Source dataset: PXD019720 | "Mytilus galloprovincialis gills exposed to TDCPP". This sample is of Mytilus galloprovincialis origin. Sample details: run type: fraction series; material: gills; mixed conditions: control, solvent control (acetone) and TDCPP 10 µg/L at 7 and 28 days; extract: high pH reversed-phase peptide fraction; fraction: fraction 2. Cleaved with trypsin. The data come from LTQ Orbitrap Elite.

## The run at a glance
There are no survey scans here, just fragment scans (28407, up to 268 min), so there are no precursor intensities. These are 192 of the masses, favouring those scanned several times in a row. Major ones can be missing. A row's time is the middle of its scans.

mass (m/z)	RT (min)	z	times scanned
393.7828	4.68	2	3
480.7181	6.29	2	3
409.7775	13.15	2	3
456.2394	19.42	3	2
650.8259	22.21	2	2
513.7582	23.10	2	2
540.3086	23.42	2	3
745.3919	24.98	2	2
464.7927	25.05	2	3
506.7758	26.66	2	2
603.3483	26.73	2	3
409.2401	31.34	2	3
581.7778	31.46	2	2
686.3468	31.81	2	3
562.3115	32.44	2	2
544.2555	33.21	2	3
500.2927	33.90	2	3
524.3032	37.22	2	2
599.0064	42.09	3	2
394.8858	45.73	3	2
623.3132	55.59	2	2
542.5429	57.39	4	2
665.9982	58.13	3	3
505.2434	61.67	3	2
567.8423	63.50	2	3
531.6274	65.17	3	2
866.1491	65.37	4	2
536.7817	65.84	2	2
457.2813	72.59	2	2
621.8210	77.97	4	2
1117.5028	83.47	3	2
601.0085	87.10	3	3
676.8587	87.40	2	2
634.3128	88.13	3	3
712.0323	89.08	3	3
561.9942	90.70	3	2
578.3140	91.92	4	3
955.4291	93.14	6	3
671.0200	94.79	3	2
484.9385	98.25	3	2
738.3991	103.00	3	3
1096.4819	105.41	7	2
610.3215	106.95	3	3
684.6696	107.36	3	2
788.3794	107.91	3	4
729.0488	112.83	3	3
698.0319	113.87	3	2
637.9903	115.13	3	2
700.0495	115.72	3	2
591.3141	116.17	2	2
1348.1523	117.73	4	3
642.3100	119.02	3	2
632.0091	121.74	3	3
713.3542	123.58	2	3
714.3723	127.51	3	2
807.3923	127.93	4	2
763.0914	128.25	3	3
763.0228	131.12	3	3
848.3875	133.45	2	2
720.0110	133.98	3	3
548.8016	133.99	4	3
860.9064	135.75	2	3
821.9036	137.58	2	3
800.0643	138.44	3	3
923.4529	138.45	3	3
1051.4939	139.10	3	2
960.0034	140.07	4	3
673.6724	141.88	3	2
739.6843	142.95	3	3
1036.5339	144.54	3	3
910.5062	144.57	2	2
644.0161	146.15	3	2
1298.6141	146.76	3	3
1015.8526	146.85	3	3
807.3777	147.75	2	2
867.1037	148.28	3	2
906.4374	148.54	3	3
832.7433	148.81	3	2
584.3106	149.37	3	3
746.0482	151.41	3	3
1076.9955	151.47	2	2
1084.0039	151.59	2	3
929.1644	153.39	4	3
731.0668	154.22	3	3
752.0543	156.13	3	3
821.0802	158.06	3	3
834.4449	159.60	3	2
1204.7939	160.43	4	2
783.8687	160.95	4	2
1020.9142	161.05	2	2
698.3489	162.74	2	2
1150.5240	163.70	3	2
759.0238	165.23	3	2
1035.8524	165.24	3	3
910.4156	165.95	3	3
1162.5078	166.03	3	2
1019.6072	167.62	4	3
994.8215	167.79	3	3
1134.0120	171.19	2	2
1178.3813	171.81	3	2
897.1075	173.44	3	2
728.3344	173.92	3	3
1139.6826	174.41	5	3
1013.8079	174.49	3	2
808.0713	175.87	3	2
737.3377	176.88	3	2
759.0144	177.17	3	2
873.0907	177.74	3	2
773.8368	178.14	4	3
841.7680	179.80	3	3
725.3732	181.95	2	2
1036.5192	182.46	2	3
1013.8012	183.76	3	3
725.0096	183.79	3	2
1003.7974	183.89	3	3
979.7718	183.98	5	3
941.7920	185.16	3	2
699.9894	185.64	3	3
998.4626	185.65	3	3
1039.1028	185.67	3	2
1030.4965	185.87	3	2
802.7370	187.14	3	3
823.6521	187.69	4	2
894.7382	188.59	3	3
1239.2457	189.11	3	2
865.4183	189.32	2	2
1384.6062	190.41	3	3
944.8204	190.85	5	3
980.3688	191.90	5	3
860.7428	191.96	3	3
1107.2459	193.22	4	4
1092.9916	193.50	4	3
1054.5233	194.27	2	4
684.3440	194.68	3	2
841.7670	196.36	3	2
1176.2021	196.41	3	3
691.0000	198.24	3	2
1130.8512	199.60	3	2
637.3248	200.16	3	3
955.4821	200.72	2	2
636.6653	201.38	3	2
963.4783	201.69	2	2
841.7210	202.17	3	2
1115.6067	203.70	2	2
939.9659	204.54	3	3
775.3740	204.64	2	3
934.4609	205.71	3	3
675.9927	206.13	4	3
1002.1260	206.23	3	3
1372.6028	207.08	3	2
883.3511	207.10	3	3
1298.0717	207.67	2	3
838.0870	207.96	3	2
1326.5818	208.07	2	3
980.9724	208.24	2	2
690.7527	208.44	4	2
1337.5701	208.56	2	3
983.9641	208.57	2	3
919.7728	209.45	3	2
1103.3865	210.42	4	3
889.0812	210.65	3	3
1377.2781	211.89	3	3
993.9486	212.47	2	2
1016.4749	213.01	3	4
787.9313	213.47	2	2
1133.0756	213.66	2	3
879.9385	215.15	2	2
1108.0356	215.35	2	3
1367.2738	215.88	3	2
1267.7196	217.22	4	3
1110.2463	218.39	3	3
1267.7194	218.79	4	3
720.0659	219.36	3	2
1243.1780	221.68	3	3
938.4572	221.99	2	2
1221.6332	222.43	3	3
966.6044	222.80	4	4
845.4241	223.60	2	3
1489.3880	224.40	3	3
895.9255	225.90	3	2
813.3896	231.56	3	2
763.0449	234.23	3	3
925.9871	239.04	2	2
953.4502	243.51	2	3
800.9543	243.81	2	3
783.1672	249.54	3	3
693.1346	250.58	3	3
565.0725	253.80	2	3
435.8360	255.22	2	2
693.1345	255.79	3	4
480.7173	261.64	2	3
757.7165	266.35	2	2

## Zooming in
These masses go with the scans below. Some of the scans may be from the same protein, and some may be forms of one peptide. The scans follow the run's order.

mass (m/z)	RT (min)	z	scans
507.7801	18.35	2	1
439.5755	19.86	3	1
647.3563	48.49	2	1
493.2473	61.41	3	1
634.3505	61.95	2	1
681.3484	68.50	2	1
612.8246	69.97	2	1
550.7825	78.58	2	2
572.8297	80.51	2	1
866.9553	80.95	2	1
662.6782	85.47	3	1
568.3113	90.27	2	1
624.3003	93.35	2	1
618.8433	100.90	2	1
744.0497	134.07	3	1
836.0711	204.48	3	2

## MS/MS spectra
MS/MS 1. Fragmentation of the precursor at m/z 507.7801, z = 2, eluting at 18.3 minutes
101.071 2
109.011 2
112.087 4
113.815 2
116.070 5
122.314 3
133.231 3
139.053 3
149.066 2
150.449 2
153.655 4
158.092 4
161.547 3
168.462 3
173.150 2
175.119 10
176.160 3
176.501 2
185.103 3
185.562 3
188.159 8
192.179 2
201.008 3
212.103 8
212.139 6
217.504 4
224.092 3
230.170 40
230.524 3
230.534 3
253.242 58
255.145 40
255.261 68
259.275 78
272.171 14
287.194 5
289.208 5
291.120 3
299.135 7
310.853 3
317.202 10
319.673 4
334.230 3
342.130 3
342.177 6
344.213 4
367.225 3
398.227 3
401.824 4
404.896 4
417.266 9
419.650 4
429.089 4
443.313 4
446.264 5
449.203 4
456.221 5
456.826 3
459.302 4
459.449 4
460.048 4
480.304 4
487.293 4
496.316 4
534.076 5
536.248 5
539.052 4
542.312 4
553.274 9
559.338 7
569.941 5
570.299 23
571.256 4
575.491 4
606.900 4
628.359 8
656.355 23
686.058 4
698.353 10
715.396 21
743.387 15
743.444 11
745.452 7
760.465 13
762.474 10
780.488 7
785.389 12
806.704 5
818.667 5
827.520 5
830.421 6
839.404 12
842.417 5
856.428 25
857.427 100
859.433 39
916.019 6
Putative peptide: [+229.1629]-SQPNSPR
Probability correct: 80%
From: Uncharacterized protein (MGAL_10B072946, A0A8B6GGX9), if the peptide is right
Peak labels:
175.119  y1
272.171  y2
570.299  y5
698.353  y6
317.202  b1
542.312  b3
656.355  b4
743.387  b5
158.092  y1-NH3
255.145  y2-NH3
342.177  y3-NH3
456.221  y4-NH3
553.274  y5-NH3
289.208  a1
417.266  a2
628.359  a4
715.396  a5
101.071  Q immonium
112.087  R-NH3 immonium
230.170  tag ion

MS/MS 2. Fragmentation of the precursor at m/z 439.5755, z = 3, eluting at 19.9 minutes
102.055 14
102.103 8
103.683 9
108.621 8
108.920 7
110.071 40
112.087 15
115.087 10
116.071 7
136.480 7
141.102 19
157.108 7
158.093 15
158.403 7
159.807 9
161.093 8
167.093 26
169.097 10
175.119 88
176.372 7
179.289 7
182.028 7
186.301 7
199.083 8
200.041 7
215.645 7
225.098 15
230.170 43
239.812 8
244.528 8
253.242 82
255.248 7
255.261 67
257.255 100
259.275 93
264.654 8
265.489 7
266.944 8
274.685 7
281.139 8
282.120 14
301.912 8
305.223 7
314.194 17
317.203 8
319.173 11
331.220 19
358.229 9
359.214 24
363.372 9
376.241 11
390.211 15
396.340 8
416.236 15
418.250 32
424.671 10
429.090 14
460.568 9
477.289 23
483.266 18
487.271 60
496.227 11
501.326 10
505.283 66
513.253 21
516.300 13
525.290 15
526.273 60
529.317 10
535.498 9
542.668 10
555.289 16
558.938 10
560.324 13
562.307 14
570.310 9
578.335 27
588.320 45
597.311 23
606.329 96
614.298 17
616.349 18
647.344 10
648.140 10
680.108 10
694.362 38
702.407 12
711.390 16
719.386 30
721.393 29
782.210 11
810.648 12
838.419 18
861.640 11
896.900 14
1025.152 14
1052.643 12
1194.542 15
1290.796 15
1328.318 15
Putative peptide: [+229.1629]-STSTPAPDRR
Probability correct: 90%
From: Uncharacterized protein (MGAL_10B072946, A0A8B6GGX9)
Peak labels:
175.119  y1
331.220  y2
711.390  y6
317.203  b1
418.250  b2
505.283  b3
606.329  b4
157.108  y1-H2O
158.093  y1-NH3
314.194  y2-NH3
525.290  y4-H2O
526.273  y4-NH3
597.311  y5-NH3
694.362  y6-NH3
487.271  b3-H2O
588.320  b4-H2O
477.289  a3
578.335  a4
112.087  R-NH3 immonium
230.170  tag ion

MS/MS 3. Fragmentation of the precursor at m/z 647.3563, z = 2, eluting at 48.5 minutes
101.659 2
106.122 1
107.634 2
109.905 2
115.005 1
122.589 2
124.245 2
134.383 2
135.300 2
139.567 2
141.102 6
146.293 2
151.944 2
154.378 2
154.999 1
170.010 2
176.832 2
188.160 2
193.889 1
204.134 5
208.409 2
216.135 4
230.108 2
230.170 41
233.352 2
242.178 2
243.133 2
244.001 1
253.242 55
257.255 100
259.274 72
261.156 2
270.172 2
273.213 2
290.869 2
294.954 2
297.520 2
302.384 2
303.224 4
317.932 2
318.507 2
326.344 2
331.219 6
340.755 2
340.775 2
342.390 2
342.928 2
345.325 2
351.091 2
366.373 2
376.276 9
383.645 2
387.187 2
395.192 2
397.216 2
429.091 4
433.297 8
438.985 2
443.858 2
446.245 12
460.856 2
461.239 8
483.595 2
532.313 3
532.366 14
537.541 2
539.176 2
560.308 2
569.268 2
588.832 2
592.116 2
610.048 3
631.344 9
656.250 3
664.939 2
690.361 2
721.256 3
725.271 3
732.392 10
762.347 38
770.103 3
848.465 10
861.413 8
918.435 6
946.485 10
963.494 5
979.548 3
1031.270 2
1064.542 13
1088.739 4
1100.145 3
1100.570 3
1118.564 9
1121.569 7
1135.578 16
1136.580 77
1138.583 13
Putative peptide: [+229.1629]-TDSNDVGK[+229.1629]
Probability correct: 90%
From: protein-glutamine gamma-glutamyltransferase (MGAL_10B067886, A0A8B6FD26)
Peak labels:
376.276  y1
433.297  y2
532.366  y3
848.465  y6
963.494  y7
331.219  b1
446.245  b2
762.347  b5
861.413  b6
918.435  b7
303.224  a1
230.170  tag ion

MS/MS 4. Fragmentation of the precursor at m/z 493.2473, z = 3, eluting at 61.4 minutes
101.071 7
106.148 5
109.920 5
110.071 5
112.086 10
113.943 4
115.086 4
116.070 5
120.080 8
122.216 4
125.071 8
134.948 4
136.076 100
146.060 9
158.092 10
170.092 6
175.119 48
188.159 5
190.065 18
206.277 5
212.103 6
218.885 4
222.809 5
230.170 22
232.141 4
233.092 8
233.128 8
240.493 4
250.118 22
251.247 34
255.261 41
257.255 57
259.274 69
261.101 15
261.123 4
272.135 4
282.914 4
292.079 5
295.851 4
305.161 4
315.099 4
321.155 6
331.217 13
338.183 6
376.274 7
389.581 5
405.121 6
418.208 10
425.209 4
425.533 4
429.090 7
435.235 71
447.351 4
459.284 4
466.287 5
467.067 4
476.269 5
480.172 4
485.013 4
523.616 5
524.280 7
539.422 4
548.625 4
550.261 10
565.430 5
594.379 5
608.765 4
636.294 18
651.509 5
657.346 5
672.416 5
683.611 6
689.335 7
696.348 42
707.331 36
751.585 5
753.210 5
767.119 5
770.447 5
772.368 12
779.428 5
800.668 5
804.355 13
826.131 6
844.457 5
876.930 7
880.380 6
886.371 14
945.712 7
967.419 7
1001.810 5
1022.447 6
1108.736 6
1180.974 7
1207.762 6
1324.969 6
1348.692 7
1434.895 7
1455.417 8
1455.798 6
Putative peptide: [+229.1629]-TYYDRDPYR
Probability correct: 98%
From: protein-glutamine gamma-glutamyltransferase (MGAL_10B067886, A0A8B6FD26)
Peak labels:
175.119  y1
338.183  y2
435.235  y3
550.261  y4
331.217  b1
657.346  b3
772.368  b4
158.092  y1-NH3
321.155  y2-NH3
418.208  y3-NH3
689.335  y5-NH3
804.355  y6-NH3
967.419  y7-NH3
476.269  b2-H2O
466.287  a2
112.086  R-NH3 immonium
136.076  Y immonium
230.170  tag ion

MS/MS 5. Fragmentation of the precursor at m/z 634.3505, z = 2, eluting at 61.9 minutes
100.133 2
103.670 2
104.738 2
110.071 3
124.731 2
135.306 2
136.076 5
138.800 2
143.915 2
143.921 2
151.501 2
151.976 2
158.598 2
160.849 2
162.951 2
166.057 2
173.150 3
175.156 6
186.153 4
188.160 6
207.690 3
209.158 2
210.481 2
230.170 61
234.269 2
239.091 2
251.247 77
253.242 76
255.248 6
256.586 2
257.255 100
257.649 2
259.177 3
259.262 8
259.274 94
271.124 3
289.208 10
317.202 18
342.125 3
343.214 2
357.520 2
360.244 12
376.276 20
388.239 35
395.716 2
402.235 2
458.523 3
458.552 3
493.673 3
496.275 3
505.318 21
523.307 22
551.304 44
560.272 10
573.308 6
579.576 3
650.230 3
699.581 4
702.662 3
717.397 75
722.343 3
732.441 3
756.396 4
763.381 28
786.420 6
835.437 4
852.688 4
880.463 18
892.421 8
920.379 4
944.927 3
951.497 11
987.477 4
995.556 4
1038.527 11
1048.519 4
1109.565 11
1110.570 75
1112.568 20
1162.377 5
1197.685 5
Putative peptide: [+229.1629]-SAYPDEK[+229.1629]
Probability correct: 90%
From: Spectrin beta (MGAL_10B018928, A0A8B6F9T9)
Peak labels:
376.276  y1
505.318  y2
717.397  y4
880.463  y5
951.497  y6
317.202  b1
388.239  b2
551.304  b3
763.381  b5
892.421  b6
289.208  a1
360.244  a2
523.307  a3
136.076  Y immonium
230.170  tag ion

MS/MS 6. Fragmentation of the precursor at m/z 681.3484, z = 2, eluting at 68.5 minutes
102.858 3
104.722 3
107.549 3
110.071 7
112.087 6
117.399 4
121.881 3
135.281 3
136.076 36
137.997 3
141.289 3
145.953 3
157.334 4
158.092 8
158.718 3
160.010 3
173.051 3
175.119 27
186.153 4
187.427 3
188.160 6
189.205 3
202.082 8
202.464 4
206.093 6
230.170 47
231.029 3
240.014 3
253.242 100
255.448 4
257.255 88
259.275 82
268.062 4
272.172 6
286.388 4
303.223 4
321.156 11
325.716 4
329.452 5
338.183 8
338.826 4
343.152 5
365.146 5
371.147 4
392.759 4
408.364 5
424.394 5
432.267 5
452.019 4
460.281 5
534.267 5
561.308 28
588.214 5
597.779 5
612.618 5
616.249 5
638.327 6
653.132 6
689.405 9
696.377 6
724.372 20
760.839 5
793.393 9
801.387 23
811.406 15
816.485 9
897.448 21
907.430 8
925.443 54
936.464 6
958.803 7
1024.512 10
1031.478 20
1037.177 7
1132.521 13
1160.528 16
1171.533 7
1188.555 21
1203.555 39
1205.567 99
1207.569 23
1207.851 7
Putative peptide: [+229.1629]-TTEYSNVYR
Probability correct: 99%
From: Uncharacterized protein (MGAL_10B032242, A0A8B6H2V7)
Peak labels:
175.119  y1
338.183  y2
638.327  y5
801.387  y6
1031.478  y8
432.267  b2
561.308  b3
724.372  b4
811.406  b5
925.443  b6
1024.512  b7
158.092  y1-NH3
321.156  y2-NH3
534.267  y4-NH3
793.393  b5-H2O
907.430  b6-H2O
303.223  a1
696.377  a4
897.448  a6
365.146  internal YSN
112.087  R-NH3 immonium
136.076  Y immonium
230.170  tag ion

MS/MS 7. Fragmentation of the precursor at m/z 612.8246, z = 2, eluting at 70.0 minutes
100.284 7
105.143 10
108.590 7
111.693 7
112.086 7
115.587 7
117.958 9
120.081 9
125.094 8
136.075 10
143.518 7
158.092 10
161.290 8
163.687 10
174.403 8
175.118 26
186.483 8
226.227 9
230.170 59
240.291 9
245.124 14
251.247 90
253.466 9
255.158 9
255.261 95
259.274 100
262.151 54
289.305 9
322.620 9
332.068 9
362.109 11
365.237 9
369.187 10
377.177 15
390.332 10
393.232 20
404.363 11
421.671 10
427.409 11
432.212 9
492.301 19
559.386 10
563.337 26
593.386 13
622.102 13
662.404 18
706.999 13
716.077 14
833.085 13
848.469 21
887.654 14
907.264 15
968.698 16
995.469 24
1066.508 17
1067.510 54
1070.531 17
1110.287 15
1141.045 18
Putative peptide: [+229.1629]-YVAVADDSR
Probability correct: 99%
From: RING-type domain-containing protein (MGAL_10B080764, A0A8B6FL78)
Peak labels:
175.118  y1
262.151  y2
377.177  y3
393.232  b1
492.301  b2
563.337  b3
662.404  b4
848.469  b6
158.092  y1-NH3
245.124  y2-NH3
365.237  a1
112.086  R-NH3 immonium
136.075  Y immonium
230.170  tag ion

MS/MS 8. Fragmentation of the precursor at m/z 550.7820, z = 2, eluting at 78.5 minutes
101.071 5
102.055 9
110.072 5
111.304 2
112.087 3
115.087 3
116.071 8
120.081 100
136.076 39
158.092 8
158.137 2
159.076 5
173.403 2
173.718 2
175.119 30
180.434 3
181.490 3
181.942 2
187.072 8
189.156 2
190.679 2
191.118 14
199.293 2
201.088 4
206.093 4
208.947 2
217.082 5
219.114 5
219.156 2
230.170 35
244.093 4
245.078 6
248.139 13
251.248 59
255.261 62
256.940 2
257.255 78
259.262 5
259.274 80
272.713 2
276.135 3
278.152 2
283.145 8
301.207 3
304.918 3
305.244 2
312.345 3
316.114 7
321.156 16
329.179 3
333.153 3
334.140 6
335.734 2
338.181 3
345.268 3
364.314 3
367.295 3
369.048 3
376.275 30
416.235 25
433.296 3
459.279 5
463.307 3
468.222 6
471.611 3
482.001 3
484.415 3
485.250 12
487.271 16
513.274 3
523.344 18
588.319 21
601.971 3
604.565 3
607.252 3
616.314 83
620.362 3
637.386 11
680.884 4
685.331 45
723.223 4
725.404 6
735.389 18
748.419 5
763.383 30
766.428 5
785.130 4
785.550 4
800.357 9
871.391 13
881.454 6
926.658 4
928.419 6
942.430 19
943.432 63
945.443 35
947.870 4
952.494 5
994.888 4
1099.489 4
Putative peptide: [+229.1629]-ADAEFYR
Probability correct: 95%
From: Band 7 domain-containing protein (MGAL_10B043190, A0A8B6GGD0)
Peak labels:
175.119  y1
338.181  y2
485.250  y3
685.331  y5
800.357  y6
301.207  b1
416.235  b2
487.271  b3
616.314  b4
763.383  b5
158.092  y1-NH3
321.156  y2-NH3
468.222  y3-NH3
459.279  a3
588.319  a4
735.389  a5
316.114  internal DAE
102.055  E immonium
112.087  R-NH3 immonium
120.081  F immonium
136.076  Y immonium
230.170  tag ion

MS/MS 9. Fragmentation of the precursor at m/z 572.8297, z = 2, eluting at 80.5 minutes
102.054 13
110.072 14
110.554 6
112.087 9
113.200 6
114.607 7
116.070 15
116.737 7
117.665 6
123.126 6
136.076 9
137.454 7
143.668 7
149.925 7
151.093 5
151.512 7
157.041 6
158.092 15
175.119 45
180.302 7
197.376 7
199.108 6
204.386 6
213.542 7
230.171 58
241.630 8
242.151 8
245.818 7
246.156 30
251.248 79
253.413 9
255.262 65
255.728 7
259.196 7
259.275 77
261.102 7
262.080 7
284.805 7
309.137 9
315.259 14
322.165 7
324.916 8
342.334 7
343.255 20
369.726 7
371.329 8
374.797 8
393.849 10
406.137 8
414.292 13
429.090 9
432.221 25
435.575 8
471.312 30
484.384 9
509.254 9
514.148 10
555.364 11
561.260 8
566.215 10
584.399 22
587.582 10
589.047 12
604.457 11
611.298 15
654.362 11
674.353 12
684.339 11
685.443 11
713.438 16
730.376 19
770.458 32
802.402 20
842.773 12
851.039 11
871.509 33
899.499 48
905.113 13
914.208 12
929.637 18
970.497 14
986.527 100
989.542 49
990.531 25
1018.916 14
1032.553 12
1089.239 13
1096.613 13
Putative peptide: [+229.1629]-LQLEGEAR
Probability correct: 99%
From: Coiled-coil domain-containing protein (MGAL_10B045617, A0A8B6H8A5)
Peak labels:
175.119  y1
246.156  y2
432.221  y4
561.260  y5
674.353  y6
802.402  y7
343.255  b1
471.312  b2
584.399  b3
713.438  b4
770.458  b5
899.499  b6
158.092  y1-NH3
315.259  a1
685.443  a4
871.509  a6
102.054  E immonium
112.087  R-NH3 immonium
230.171  tag ion

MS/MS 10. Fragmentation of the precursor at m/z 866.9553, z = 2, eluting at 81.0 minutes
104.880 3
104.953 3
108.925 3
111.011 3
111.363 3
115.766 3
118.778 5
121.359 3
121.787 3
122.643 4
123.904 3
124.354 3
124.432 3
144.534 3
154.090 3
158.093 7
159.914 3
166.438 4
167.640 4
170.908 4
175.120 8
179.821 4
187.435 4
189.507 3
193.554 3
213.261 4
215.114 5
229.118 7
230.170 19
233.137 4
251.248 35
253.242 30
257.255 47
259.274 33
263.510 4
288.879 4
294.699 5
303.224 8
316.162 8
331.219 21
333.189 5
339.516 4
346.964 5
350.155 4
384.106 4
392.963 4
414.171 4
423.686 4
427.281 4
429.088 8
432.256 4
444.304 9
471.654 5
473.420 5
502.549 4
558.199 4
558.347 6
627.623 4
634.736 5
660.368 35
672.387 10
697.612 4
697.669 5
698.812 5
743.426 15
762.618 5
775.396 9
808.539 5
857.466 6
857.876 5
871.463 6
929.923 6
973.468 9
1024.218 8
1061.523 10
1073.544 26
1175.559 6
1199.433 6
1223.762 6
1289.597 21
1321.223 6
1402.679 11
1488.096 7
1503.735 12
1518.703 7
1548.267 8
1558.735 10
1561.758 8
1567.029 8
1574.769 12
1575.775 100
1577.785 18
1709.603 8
Putative peptide: [+229.1629]-TLNNANTDVEVTGR
Probability correct: 99%
From: Hemicentin (MGAL_10B039176, A0A8B6HCL2)
Peak labels:
175.120  y1
333.189  y3
432.256  y4
660.368  y6
775.396  y7
1061.523  y10
1175.559  y11
1289.597  y12
1402.679  y13
331.219  b1
444.304  b2
558.347  b3
672.387  b4
743.426  b5
857.466  b6
1073.544  b8
158.093  y1-NH3
215.114  y2-NH3
316.162  y3-NH3
973.468  y9-NH3
303.224  a1
414.171  internal NNAN
230.170  tag ion

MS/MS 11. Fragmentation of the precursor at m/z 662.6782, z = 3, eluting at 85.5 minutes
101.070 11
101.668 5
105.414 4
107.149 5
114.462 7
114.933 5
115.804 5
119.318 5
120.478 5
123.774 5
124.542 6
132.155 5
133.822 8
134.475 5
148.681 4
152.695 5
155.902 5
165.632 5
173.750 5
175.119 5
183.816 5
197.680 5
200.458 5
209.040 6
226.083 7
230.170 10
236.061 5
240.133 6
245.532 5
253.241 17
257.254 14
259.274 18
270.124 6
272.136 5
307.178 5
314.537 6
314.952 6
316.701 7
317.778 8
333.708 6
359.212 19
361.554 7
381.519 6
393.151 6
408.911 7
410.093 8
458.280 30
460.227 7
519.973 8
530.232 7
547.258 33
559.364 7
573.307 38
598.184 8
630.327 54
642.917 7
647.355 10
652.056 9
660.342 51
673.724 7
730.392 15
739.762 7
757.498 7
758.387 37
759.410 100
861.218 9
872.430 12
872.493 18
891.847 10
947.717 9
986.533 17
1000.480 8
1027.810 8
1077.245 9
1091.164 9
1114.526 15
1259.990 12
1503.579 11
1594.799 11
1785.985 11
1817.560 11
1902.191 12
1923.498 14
Putative peptide: [+229.1629]-EVN[+0.9840]GQNQNIVISGNNR
Probability correct: 99%
From: Hemicentin (MGAL_10B039176, A0A8B6HCL2)
Peak labels:
175.119  y1
460.227  y4
547.258  y5
660.342  y6
759.410  y7
872.493  y8
986.533  y9
359.212  b1
458.280  b2
573.307  b3
630.327  b4
758.387  b5
872.430  b6
1000.480  b7
1114.526  b8
272.136  y2-NH3
530.232  y5-NH3
730.392  a5
101.070  Q immonium
230.170  tag ion

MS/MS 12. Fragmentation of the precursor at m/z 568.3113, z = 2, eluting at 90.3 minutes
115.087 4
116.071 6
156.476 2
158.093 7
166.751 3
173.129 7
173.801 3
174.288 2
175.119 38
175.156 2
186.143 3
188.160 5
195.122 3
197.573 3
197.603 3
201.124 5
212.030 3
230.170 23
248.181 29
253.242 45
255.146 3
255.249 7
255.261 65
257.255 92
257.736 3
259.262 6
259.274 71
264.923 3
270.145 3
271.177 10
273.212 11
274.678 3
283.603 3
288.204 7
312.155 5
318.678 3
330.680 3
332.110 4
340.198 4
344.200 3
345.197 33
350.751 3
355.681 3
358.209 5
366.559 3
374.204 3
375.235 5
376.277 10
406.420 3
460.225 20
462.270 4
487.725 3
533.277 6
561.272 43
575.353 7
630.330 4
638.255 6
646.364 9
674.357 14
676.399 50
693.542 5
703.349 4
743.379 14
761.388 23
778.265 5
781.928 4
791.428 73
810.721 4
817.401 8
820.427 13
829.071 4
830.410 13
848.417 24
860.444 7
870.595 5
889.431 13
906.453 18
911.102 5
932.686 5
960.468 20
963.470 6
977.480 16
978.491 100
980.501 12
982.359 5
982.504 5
Putative peptide: [+229.1629]-N[+0.9840]DTLSSLR
Probability correct: 99%
From: Beta/gamma crystallin 'Greek key' domain-containing protein (MGAL_10B016810, A0A8B6BM26)
Peak labels:
175.119  y1
288.204  y2
375.235  y3
462.270  y4
575.353  y5
676.399  y6
791.428  y7
345.197  b1
460.225  b2
561.272  b3
674.357  b4
761.388  b5
848.417  b6
158.093  y1-NH3
271.177  y2-NH3
358.209  y3-NH3
743.379  b5-H2O
830.410  b6-H2O
533.277  a3
646.364  a4
820.427  a6
230.170  tag ion

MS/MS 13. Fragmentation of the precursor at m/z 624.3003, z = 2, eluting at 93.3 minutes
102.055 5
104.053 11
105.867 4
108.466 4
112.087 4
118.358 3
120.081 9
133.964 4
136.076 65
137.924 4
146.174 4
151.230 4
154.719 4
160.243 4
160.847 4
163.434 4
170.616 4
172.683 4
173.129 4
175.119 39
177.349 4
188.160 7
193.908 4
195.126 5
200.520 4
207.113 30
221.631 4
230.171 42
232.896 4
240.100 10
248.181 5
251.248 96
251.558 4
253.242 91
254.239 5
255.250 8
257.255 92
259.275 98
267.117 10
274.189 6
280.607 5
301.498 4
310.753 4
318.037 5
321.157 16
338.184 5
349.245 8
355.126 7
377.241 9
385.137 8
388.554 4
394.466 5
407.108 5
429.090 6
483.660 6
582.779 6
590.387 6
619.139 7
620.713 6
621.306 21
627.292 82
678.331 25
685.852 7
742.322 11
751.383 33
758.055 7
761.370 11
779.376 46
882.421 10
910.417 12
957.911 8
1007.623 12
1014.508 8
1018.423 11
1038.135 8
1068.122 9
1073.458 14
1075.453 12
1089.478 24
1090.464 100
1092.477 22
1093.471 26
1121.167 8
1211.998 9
Putative peptide: [+229.1629]-FEDGTMYR
Probability correct: 99%
From: Uncharacterized protein (MGAL_10B032242, A0A8B6H2V7)
Peak labels:
175.119  y1
338.184  y2
627.292  y5
742.322  y6
377.241  b1
621.306  b3
678.331  b4
779.376  b5
910.417  b6
321.157  y2-NH3
761.370  b5-H2O
349.245  a1
751.383  a5
882.421  a6
102.055  E immonium
104.053  M immonium
112.087  R-NH3 immonium
120.081  F immonium
136.076  Y immonium
230.171  tag ion

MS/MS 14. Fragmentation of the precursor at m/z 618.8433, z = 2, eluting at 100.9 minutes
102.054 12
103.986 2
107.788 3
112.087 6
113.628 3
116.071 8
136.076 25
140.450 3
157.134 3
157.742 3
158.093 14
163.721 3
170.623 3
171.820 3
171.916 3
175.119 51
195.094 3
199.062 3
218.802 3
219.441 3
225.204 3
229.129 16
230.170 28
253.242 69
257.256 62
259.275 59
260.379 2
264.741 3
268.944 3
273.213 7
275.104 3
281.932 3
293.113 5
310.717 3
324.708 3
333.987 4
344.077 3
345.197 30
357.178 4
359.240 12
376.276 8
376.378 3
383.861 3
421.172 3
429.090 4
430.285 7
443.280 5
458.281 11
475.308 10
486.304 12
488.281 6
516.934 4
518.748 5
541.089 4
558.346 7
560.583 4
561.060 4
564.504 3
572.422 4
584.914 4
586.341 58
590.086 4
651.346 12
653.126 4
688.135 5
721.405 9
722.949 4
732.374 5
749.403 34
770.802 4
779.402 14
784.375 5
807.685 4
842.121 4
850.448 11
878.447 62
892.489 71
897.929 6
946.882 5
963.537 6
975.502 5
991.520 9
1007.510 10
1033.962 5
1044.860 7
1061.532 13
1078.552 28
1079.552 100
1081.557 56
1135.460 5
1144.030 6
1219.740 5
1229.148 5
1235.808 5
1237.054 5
Putative peptide: [+229.1629]-DLQYELAR
Probability correct: 99%
From: Dynein regulatory complex subunit 4 (MGAL_10B047056, A0A8B6FMQ5)
Peak labels:
175.119  y1
359.240  y3
488.281  y4
651.346  y5
779.402  y6
892.489  y7
345.197  b1
458.281  b2
586.341  b3
749.403  b4
878.447  b5
158.093  y1-NH3
229.129  y2-NH3
732.374  b4-NH3
430.285  a2
558.346  a3
721.405  a4
850.448  a5
421.172  internal QYE
102.054  E immonium
112.087  R-NH3 immonium
136.076  Y immonium
230.170  tag ion

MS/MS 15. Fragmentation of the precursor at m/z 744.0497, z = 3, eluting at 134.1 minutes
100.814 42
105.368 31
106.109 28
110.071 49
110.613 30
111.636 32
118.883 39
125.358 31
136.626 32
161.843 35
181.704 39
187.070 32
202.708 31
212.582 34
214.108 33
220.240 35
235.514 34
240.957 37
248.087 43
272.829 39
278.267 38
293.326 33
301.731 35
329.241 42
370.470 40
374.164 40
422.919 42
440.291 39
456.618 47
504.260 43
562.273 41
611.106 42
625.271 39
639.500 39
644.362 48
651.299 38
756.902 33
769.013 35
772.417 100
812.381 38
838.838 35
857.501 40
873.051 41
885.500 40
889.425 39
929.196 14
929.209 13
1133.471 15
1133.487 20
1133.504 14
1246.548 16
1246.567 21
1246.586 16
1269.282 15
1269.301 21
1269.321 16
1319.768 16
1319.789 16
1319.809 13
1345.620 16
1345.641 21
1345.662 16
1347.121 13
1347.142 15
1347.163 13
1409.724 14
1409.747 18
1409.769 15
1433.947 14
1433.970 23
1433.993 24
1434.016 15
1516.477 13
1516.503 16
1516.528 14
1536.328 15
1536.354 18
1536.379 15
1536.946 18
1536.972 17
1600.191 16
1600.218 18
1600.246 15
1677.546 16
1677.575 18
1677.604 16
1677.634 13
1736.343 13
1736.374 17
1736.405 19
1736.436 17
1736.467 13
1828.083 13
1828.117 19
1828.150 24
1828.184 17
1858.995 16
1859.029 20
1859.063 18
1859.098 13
Putative peptide: [+229.1629]-QSQAQIVIDEPLMGSNDR
Probability correct: 90%
From: Heterogeneous nuclear ribonucleoprotein K (MGAL_10B008791, A0A8B6C7U1)
Peak labels:
889.425  y8
1133.487  y10
1246.567  y11
1345.641  y12
644.362  b4
772.417  b5
885.500  b6
857.501  a6

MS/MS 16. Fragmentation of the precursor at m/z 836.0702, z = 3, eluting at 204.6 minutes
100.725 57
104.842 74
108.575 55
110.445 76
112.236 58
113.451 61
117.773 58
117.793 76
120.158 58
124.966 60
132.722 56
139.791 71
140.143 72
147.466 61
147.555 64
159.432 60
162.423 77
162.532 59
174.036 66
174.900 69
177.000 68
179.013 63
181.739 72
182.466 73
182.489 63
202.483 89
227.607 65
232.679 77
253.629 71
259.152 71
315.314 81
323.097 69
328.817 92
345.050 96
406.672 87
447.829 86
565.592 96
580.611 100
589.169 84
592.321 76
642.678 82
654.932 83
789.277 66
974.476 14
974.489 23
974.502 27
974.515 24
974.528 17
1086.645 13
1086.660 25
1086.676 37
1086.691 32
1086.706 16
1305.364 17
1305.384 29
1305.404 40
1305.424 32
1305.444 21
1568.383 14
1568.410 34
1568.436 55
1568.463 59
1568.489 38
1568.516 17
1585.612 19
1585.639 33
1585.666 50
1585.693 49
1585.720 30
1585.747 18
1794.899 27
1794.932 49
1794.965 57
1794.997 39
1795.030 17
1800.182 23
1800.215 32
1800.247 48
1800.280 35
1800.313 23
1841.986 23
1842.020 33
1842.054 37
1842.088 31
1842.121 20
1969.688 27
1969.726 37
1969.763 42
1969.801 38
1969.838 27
Putative peptide: unassigned

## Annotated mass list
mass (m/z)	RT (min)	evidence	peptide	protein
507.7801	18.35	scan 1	[+229.1629]-SQPNSPR (uncertain)	Uncharacterized protein (A0A8B6GGX9), if the peptide is right
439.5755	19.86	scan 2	[+229.1629]-STSTPAPDRR	Uncharacterized protein (A0A8B6GGX9)
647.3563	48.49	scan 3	[+229.1629]-TDSNDVGK[+229.1629]	protein-glutamine gamma-glutamyltransferase (A0A8B6FD26)
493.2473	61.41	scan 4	[+229.1629]-TYYDRDPYR	protein-glutamine gamma-glutamyltransferase (A0A8B6FD26)
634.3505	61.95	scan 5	[+229.1629]-SAYPDEK[+229.1629]	Spectrin beta (A0A8B6F9T9)
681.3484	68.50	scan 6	[+229.1629]-TTEYSNVYR	Uncharacterized protein (A0A8B6H2V7)
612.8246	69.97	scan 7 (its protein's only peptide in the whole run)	[+229.1629]-YVAVADDSR	RING-type domain-containing protein (A0A8B6FL78) (rests on one peptide)
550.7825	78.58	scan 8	[+229.1629]-ADAEFYR	Band 7 domain-containing protein (A0A8B6GGD0)
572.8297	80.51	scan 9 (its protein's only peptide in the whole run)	[+229.1629]-LQLEGEAR	Coiled-coil domain-containing protein (A0A8B6H8A5) (rests on one peptide)
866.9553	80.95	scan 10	[+229.1629]-TLNNANTDVEVTGR	Hemicentin (A0A8B6HCL2)
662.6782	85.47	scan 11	[+229.1629]-EVN[+0.9840]GQNQNIVISGNNR	Hemicentin (A0A8B6HCL2)
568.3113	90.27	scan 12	[+229.1629]-N[+0.9840]DTLSSLR	Beta/gamma crystallin 'Greek key' domain-containing protein (A0A8B6BM26)
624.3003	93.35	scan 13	[+229.1629]-FEDGTMYR	Uncharacterized protein (A0A8B6H2V7)
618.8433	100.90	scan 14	[+229.1629]-DLQYELAR	Dynein regulatory complex subunit 4 (A0A8B6FMQ5)
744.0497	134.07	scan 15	[+229.1629]-QSQAQIVIDEPLMGSNDR	Heterogeneous nuclear ribonucleoprotein K (A0A8B6C7U1)
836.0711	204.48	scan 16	unknown	-

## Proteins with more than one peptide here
- Scans 3 and 4: 2 peptides of protein-glutamine gamma-glutamyltransferase (MGAL_10B067886, A0A8B6FD26). These scans cover residues 24-32 and 548-555 of its 1000 residues.
- Scans 6 and 13: 2 peptides of Uncharacterized protein (MGAL_10B032242, A0A8B6H2V7). These scans cover residues 32-40 and 397-404 of its 455 residues.
- Scans 10 and 11: 2 peptides of Hemicentin (MGAL_10B039176, A0A8B6HCL2). These scans cover residues 3083-3098 and 3184-3197 of its 4279 residues.